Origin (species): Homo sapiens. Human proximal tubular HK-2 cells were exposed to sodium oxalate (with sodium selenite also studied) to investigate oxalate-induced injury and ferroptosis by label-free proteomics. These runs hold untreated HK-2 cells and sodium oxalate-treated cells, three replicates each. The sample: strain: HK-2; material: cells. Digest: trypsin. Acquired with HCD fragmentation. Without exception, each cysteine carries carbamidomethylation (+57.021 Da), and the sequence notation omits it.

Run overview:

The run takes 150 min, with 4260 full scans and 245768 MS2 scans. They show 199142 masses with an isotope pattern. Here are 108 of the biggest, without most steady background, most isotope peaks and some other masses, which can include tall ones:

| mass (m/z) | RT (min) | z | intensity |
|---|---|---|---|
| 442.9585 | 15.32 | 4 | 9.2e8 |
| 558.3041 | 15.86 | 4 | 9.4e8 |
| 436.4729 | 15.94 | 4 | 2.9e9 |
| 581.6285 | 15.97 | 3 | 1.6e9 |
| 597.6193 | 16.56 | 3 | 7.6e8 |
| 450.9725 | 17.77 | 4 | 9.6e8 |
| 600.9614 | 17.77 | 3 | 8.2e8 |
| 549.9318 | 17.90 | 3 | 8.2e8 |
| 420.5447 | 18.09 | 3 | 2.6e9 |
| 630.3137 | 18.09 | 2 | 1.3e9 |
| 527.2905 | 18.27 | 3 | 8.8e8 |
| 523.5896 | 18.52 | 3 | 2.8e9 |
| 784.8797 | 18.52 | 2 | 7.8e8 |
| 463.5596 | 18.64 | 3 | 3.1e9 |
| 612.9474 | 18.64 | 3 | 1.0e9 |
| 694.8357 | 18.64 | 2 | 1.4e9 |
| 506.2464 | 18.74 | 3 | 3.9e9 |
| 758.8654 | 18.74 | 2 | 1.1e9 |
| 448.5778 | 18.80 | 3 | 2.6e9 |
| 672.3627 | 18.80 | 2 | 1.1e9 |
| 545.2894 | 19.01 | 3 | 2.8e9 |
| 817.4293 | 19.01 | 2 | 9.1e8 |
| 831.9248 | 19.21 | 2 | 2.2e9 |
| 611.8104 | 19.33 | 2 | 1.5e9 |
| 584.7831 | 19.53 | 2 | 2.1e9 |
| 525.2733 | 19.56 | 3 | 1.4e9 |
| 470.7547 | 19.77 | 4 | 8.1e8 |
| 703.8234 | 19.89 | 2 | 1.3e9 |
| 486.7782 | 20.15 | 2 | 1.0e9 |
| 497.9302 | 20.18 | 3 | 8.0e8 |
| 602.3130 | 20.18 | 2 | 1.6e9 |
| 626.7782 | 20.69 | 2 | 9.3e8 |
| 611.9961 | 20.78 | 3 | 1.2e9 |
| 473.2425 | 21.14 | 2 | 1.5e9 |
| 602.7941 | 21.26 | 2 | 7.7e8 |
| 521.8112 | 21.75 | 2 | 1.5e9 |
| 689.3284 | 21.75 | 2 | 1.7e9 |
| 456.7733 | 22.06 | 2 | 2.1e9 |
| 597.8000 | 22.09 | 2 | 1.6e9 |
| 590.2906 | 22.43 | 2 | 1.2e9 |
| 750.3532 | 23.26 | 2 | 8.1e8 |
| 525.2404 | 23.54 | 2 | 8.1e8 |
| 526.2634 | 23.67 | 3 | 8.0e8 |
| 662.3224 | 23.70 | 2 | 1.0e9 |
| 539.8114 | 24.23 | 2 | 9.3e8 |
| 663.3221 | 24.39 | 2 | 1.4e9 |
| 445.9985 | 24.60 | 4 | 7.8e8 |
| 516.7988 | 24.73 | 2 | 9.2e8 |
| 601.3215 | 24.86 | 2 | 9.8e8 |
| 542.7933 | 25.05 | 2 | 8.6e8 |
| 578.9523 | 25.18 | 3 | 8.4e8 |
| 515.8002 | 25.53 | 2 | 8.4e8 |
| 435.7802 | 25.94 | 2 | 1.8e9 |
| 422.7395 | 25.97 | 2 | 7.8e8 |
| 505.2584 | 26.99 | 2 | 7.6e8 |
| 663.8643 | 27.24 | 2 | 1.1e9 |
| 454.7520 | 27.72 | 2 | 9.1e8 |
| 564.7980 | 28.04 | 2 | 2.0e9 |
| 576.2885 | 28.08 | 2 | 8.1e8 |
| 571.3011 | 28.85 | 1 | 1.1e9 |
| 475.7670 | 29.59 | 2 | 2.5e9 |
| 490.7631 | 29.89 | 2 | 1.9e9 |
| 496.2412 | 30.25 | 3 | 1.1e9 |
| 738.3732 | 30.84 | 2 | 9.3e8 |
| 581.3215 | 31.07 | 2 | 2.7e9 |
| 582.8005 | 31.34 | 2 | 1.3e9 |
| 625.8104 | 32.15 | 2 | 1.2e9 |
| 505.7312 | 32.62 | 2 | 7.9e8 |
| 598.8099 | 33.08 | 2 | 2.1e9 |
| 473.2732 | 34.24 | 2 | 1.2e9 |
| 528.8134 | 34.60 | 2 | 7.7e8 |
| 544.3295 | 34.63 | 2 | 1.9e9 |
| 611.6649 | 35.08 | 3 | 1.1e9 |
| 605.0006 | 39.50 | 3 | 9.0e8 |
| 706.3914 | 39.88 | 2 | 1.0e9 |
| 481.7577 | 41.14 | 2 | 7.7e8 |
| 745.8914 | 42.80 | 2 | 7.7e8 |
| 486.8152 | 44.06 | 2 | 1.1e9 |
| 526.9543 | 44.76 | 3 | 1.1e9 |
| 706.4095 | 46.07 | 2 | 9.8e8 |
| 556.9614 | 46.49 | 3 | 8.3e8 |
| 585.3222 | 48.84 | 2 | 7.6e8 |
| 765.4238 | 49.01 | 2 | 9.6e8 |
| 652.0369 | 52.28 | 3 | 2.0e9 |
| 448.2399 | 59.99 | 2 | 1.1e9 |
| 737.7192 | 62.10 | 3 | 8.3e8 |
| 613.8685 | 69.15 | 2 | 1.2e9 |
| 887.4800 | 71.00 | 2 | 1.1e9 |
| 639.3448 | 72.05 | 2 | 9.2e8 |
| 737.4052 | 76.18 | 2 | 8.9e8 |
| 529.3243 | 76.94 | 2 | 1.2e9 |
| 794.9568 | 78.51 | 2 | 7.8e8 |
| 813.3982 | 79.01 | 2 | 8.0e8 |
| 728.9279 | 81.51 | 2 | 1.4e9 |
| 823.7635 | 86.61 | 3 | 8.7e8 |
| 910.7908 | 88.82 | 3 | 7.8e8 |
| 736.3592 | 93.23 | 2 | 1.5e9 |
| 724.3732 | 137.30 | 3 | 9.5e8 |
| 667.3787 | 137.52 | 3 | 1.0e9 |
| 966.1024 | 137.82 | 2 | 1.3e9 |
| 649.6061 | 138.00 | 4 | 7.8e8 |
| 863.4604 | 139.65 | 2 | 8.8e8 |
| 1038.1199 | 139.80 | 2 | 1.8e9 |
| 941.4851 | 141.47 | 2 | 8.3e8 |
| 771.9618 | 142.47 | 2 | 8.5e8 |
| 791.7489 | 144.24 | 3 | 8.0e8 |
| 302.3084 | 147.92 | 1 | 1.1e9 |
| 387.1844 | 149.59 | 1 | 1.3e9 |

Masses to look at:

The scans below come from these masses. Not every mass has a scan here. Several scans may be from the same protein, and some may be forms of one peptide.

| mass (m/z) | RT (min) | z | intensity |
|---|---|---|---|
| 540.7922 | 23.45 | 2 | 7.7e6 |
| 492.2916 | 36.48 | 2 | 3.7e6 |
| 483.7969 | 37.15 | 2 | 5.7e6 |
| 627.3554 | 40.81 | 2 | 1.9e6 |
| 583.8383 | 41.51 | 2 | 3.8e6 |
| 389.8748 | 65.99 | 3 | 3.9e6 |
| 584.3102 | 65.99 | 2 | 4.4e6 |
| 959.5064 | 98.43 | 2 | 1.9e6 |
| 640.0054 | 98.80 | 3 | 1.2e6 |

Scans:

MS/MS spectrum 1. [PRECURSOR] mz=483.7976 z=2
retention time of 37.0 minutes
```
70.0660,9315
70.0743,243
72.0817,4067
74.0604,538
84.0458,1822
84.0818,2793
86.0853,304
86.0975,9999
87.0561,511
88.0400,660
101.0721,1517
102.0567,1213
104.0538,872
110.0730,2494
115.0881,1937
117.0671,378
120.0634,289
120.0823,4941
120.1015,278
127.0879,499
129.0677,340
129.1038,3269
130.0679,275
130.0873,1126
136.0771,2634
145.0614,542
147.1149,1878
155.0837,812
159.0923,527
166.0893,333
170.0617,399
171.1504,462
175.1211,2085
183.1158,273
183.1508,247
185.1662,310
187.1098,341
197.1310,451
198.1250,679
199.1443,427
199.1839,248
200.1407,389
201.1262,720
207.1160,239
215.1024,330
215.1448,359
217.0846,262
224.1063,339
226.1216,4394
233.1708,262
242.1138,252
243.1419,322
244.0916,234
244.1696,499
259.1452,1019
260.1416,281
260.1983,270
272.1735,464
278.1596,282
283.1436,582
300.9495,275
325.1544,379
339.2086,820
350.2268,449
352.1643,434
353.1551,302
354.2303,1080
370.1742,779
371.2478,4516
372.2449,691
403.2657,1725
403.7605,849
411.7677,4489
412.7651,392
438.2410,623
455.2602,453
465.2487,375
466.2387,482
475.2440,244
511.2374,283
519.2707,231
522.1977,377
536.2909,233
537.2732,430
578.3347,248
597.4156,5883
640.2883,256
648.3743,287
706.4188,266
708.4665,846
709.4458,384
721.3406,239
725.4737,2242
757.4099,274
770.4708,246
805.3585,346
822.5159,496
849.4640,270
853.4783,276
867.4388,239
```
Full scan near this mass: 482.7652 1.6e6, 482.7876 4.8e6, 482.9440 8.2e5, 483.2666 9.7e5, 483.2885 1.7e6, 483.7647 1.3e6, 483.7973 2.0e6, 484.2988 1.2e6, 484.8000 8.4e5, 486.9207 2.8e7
Peptide matches:
#1 SGPQLLPVR, strong, 90%
Protein: NAD kinase 2, mitochondrial (NADK2, Q4G0N4)
Fragment annotation: 70.0660 immonium P, 72.0817 immonium V, 84.0458 immonium Q-NH3, 86.0975 immonium L/I, 101.0721 immonium Q, 117.0671 a2, 145.0614 b2, 175.1211 y1, 224.1063 b3-H2O, 242.1138 b3, 283.1436 int. GPQ, 352.1643 b4-H2O, 353.1551 b4-NH3, 370.1742 b4, 371.2478 y3, 411.7677 y7 2+, 465.2487 b5-H2O, 466.2387 b5-NH3, 578.3347 b6-H2O, 597.4156 y5, 725.4737 y6, 822.5159 y7

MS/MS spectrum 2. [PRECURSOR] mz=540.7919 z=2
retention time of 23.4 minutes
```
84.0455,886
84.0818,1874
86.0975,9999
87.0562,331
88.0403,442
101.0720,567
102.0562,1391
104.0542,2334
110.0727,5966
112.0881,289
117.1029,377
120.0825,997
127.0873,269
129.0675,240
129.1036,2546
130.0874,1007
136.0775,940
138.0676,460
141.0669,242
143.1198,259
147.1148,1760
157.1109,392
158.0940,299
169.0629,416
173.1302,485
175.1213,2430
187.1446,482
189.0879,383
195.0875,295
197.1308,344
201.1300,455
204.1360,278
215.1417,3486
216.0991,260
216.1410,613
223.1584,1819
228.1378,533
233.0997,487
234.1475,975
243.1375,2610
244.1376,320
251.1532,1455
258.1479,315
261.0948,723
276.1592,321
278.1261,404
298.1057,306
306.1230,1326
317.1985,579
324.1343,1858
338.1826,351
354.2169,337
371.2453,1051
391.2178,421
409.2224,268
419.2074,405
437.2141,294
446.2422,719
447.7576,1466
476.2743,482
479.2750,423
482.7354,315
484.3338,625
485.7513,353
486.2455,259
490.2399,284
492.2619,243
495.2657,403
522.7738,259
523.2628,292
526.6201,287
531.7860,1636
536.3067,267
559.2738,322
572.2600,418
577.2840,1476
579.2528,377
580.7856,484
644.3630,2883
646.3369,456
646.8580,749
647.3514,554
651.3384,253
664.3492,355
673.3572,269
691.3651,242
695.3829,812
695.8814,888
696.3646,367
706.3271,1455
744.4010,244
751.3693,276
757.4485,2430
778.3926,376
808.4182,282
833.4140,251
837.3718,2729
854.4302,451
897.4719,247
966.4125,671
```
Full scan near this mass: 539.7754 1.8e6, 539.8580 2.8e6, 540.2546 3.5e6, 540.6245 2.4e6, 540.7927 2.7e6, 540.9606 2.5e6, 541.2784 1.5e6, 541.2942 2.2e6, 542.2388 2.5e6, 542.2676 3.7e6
Peptide matches:
#1 EGHLCLPVR, very strong, 99%
Protein: NAD kinase 2, mitochondrial (NADK2, Q4G0N4)
Fragment annotation: 84.0455 immonium E-H2O, 86.0975 immonium L/I, 102.0562 a1, 110.0727 immonium H, 112.0881 immonium R-NH3, 157.1109 y1-H2O, 158.0940 y1-NH3, 169.0629 b2-H2O, 175.1213 y1, 306.1230 b3-H2O, 324.1343 b3, 354.2169 y3-NH3, 371.2453 y3, 419.2074 b4-H2O, 447.7576 y7 2+, 476.2743 y8 2+, 484.3338 y4, 531.7860 parent-H2O 2+, 644.3630 y5, 757.4485 y6

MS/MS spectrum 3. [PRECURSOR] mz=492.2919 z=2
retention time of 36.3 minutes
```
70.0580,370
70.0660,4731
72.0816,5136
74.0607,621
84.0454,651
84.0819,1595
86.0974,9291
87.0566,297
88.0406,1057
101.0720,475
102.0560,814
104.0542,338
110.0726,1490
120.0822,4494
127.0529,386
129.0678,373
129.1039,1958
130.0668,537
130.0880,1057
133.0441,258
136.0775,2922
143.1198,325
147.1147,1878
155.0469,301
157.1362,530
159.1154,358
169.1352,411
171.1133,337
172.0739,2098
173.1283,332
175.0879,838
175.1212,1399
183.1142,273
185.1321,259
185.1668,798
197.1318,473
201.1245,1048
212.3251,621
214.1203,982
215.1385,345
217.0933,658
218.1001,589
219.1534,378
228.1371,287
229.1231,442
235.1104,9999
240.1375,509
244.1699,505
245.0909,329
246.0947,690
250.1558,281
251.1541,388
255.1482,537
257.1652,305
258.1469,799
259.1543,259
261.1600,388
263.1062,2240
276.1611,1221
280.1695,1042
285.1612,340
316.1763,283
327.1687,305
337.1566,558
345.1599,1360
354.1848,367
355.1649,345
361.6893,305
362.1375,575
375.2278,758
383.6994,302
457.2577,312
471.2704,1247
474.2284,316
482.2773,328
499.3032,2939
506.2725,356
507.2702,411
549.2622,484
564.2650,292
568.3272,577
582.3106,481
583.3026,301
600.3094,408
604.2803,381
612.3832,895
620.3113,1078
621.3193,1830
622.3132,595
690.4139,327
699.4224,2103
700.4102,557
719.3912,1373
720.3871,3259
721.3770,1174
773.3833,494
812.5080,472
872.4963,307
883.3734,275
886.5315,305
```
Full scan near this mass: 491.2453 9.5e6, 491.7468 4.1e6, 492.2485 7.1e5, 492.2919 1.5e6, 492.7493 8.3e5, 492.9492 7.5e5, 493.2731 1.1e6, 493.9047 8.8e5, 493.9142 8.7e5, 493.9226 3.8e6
Peptide matches:
#1 GNLSLPLNR, moderate, 65%
Protein: NAD kinase 2, mitochondrial (NADK2, Q4G0N4), if the peptide is right
Fragment annotation: 70.0660 immonium P, 86.0974 immonium L/I, 87.0566 immonium N, 155.0469 b2-NH3, 172.0739 b2, 175.1212 y1, 250.1558 y4 2+, 257.1652 a3, 285.1612 b3, 354.1848 b4-H2O, 355.1649 b4-NH3, 482.2773 y4-NH3, 499.3032 y4, 612.3832 y5, 699.4224 y6, 812.5080 y7

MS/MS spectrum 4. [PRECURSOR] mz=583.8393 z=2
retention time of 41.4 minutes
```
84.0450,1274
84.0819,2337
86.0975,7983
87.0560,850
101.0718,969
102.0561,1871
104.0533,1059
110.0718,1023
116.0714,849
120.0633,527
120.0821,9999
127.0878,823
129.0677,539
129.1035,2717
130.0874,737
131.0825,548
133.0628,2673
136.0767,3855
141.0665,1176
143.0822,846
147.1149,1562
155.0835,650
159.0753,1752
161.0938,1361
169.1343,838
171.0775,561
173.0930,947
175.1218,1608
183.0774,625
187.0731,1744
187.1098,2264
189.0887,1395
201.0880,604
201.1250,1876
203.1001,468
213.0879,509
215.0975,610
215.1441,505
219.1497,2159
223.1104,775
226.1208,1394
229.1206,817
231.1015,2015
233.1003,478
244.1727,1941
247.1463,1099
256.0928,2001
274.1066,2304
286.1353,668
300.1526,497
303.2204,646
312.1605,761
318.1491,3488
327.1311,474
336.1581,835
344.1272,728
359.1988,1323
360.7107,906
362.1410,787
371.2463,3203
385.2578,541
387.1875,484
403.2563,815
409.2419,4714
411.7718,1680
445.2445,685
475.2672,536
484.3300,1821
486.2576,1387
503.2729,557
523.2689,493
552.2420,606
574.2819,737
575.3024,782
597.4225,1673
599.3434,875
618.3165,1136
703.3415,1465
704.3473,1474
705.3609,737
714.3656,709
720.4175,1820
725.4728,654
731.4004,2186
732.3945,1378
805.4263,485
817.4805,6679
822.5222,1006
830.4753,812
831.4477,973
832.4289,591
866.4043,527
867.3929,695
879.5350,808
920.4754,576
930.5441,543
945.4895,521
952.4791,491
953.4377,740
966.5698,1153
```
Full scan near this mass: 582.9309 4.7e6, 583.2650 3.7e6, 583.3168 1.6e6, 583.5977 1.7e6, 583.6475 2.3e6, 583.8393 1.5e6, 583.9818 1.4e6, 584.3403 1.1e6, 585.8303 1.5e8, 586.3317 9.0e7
Compared with scan 1, this peptide measures about 200.08 Da heavier. Shared peaks include that scan's y1, y3, y5, y6, y7 and y7 2+.
Peptide matches:
#1 EASGPQLLPVR, strong, 95%
Protein: NAD kinase 2, mitochondrial (NADK2, Q4G0N4)
Fragment annotation: 84.0450 immonium E-H2O, 86.0975 immonium L/I, 101.0718 immonium Q, 102.0561 a1, 173.0930 a2, 175.1218 y1, 183.0774 b2-H2O, 201.0880 b2, 327.1311 b4-H2O, 371.2463 y3, 403.2563 y7-NH3 2+, 411.7718 y7 2+, 484.3300 y4, 552.2420 b6-H2O, 597.4225 y5, 725.4728 y6, 822.5222 y7, 879.5350 y8, 966.5698 y9

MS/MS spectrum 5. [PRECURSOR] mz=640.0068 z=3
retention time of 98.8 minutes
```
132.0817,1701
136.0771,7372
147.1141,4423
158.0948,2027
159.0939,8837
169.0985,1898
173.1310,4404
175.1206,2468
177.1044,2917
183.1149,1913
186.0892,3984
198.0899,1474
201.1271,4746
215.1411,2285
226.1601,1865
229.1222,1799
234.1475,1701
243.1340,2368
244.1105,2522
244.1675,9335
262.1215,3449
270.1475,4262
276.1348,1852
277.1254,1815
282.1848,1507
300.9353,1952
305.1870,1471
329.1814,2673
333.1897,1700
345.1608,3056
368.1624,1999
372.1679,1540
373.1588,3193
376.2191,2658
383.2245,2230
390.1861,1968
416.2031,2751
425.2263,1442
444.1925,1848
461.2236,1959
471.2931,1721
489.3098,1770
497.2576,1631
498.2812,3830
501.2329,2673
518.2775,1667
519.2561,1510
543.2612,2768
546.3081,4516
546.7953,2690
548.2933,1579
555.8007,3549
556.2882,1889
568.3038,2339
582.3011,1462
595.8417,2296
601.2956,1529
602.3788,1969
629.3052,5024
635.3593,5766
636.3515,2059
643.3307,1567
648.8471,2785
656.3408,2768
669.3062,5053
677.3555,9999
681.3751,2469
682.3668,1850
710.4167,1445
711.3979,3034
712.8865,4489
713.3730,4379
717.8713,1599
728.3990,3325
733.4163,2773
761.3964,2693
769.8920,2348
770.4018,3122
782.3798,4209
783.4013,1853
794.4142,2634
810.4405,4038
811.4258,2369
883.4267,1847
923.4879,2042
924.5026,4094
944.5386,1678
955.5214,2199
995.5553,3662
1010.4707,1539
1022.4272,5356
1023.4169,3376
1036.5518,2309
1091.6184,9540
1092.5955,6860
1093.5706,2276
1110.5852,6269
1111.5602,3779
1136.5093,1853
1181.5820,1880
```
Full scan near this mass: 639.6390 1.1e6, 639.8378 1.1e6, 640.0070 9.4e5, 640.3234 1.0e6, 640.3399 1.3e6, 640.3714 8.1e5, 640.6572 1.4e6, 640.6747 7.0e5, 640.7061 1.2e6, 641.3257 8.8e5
Peptide matches:
#1 WADAVIAAGGDGTMLLAASK, strong, 90%
Protein: NAD kinase 2, mitochondrial (NADK2, Q4G0N4)
Fragment annotation: 147.1141 y1, 159.0939 immonium W, 234.1475 y2, 305.1870 y3, 345.1608 a3, 373.1588 b3, 376.2191 y4, 444.1925 b4, 471.2931 y5-H2O, 489.3098 y5, 543.2612 b5, 602.3788 y6, 656.3408 b6, 733.4163 y7
Likely co-fragmented peptide: DRTQQYDDLIDEFMK [z=3] - 425.2263 y3, 629.3052 b5, 782.3798 y6, 1022.4272 b8

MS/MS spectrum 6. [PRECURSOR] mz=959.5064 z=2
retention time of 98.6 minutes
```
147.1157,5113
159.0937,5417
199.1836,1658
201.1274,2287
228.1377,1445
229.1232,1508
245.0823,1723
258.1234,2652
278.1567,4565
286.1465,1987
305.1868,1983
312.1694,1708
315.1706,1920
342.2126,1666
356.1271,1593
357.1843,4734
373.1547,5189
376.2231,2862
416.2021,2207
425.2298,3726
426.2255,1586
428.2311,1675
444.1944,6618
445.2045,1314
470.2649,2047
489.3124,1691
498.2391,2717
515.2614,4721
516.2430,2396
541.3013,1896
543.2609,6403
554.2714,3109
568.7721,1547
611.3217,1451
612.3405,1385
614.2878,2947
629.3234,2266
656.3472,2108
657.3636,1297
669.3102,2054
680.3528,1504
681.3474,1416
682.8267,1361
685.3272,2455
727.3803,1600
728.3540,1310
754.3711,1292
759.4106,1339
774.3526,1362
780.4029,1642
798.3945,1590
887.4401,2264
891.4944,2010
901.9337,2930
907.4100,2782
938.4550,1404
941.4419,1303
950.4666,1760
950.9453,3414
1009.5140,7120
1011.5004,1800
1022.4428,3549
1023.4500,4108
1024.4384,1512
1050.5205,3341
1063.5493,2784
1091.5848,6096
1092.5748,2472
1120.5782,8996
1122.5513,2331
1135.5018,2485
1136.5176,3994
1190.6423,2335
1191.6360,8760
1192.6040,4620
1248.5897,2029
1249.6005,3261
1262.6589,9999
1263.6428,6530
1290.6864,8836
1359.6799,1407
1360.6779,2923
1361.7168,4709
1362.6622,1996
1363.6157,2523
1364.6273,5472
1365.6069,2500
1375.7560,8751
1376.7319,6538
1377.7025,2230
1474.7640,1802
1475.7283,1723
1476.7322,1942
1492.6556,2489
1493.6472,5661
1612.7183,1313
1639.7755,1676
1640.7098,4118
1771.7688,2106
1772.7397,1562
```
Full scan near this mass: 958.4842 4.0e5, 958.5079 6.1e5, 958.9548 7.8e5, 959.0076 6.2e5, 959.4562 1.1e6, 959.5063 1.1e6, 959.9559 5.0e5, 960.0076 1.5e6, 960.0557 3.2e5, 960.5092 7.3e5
The same neutral mass as scan 5, at another charge and at about the same time. Recurring here: that scan's b3, b4, b5, b6, y1, y3, y4 and y5.
Peptide matches:
#1 WADAVIAAGGDGTMLLAASK, very strong, 99%
Protein: NAD kinase 2, mitochondrial (NADK2, Q4G0N4)
Fragment annotation: 147.1157 y1, 159.0937 immonium W, 258.1234 b2, 305.1868 y3, 373.1547 b3, 376.2231 y4, 444.1944 b4, 489.3124 y5, 543.2609 b5, 656.3472 b6, 727.3803 b7, 780.4029 b8-H2O, 891.4944 y9, 950.4666 parent-H2O 2+, 1063.5493 y11, 1120.5782 y12, 1191.6360 y13, 1262.6589 y14, 1375.7560 y15, 1474.7640 y16

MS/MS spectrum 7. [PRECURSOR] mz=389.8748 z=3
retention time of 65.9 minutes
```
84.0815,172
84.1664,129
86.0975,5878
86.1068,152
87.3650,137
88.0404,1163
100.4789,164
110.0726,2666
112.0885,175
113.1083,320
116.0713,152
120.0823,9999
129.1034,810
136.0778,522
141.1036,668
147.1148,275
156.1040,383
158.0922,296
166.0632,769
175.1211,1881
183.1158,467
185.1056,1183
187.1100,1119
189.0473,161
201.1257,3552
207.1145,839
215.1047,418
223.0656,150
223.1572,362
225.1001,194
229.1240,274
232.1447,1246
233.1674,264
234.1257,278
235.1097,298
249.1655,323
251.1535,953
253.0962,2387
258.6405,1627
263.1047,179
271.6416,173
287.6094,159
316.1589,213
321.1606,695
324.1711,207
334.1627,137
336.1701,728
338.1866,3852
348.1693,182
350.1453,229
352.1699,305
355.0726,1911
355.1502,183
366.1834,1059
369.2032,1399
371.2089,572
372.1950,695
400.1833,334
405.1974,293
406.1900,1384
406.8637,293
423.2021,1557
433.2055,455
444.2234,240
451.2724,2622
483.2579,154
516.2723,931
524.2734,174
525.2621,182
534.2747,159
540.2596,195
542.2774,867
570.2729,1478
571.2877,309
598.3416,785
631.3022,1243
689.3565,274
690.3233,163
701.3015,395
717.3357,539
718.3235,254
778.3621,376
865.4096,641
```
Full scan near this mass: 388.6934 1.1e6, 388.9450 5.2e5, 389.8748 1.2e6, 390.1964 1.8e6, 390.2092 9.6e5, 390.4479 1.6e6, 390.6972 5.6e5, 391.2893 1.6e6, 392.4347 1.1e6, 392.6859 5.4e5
Peptide matches:
#1 DHLGFFIYR, very strong, 99%
Protein: Integral membrane protein 2B (ITM2B, Q9Y287)
Fragment annotation: 86.0975 immonium L/I, 88.0404 a1, 110.0726 immonium H, 112.0885 immonium R-NH3, 120.0823 immonium F, 136.0778 immonium Y, 158.0922 y1-NH3, 175.1211 y1, 223.1572 int. HL-CO, 225.1001 a2, 251.1535 int. HL, 253.0962 b2, 321.1606 y2-NH3, 338.1866 y2, 348.1693 b3-H2O, 352.1699 int. GFF, 366.1834 b3, 405.1974 b4-H2O, 423.2021 b4, 451.2724 y3, 542.2774 a5, 570.2729 b5, 598.3416 y4

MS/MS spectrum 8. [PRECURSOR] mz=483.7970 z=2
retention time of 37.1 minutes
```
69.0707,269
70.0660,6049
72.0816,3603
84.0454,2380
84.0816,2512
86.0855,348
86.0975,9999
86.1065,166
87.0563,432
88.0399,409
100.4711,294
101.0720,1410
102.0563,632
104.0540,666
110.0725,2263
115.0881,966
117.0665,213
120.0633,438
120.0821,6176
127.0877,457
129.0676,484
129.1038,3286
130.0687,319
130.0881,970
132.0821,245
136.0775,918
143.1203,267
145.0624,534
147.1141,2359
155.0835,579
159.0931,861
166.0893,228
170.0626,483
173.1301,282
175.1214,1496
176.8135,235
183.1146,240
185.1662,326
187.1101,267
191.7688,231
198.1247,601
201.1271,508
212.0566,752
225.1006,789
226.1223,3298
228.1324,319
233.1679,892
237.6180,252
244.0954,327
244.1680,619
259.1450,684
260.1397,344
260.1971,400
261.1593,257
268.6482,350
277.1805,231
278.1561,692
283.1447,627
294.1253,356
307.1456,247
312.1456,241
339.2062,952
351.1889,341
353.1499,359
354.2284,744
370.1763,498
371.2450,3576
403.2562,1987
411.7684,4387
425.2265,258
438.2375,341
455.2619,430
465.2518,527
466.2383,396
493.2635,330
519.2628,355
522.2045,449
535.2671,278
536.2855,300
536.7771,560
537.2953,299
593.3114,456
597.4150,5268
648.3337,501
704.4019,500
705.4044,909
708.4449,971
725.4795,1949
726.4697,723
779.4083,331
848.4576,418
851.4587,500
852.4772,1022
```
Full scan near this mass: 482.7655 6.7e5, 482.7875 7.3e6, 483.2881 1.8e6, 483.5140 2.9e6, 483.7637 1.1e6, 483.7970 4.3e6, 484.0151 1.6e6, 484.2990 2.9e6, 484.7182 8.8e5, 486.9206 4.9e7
Same precursor as scan 1 and at about the same time. The peaks in common include scan 1's b2, b4, y1, y3, y5, y6 and y7 2+.
Peptide matches:
#1 SGPQLLPVR, very strong, 98%
Protein: NAD kinase 2, mitochondrial (NADK2, Q4G0N4)
Fragment annotation: 70.0660 immonium P, 72.0816 immonium V, 84.0454 immonium Q-NH3, 86.0975 immonium L/I, 101.0720 immonium Q, 117.0665 a2, 127.0877 int. GP-CO, 145.0624 b2, 155.0835 int. GP, 175.1214 y1, 198.1247 int. PQ-CO, 226.1223 int. PQ, 283.1447 int. GPQ, 339.2062 int. PQL, 353.1499 b4-NH3, 370.1763 b4, 371.2450 y3, 403.2562 y7-NH3 2+, 411.7684 y7 2+, 465.2518 b5-H2O, 466.2383 b5-NH3, 597.4150 y5, 708.4449 y6-NH3, 725.4795 y6

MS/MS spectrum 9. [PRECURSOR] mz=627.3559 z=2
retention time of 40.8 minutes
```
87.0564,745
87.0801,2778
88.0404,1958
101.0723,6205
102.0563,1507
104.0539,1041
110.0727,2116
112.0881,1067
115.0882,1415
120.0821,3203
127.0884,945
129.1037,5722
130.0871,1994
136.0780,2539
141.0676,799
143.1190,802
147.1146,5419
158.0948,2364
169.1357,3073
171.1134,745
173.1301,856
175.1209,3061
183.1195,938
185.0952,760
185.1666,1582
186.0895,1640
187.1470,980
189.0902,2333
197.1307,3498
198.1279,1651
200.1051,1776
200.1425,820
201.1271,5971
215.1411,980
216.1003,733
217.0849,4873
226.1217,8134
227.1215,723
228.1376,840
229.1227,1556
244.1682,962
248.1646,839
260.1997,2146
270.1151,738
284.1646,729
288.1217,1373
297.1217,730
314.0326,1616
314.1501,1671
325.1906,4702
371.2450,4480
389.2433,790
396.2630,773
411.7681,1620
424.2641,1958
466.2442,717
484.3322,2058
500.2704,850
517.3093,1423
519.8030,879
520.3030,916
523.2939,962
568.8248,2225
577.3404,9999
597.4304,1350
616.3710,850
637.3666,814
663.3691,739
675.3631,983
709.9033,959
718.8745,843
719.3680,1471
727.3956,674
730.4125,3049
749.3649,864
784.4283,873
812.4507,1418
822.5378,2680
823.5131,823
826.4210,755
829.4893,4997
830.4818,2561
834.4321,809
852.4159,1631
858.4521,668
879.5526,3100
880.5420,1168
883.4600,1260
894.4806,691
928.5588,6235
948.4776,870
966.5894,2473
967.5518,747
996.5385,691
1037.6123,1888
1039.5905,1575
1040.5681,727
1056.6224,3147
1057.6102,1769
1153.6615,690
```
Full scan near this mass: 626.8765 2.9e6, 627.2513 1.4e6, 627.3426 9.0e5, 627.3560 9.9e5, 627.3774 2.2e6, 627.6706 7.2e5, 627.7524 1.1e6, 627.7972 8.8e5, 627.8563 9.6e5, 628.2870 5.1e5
Against scan 4, the neutral mass is about 87.03 Da heavier. The peaks in common include that scan's y1, y3, y4, y7, y7 2+, y8 and y9. Moved by the same mass: scan 4's b2 to 288.1217 (b3 here).
Peptide matches:
#1 SEASGPQLLPVR, very strong, 99%
Protein: NAD kinase 2, mitochondrial (NADK2, Q4G0N4)
Fragment annotation: 101.0723 immonium Q, 102.0563 immonium E, 112.0881 immonium R-NH3, 158.0948 y1-NH3, 175.1209 y1, 189.0902 a2, 217.0849 b2, 270.1151 b3-H2O, 288.1217 b3, 371.2450 y3, 411.7681 y7 2+, 484.3322 y4, 822.5378 y7, 879.5526 y8, 883.4600 b9, 966.5894 y9, 1037.6123 y10

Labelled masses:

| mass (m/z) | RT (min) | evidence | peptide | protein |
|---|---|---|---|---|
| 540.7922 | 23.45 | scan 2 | EGHLCLPVR | NADK2 |
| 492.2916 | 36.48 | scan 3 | GNLSLPLNR (uncertain) | NADK2, if the peptide is right |
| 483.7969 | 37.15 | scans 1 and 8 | SGPQLLPVR | NADK2 |
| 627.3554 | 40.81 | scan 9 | SEASGPQLLPVR | NADK2 |
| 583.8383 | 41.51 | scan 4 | EASGPQLLPVR | NADK2 |
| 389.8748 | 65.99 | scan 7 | DHLGFFIYR | ITM2B |
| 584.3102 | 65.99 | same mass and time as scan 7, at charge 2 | DHLGFFIYR | ITM2B |
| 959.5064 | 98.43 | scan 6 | WADAVIAAGGDGTMLLAASK | NADK2 |
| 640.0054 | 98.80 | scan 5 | WADAVIAAGGDGTMLLAASK | NADK2 |

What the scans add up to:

- Scans 1, 2, 4, 5, 6, 8 and 9: 5 peptides of NAD kinase 2, mitochondrial (NADK2, Q4G0N4). These scans cover residues 151-170, 189-197 and 262-273 of its 442 residues. Scan 3 may belong here too.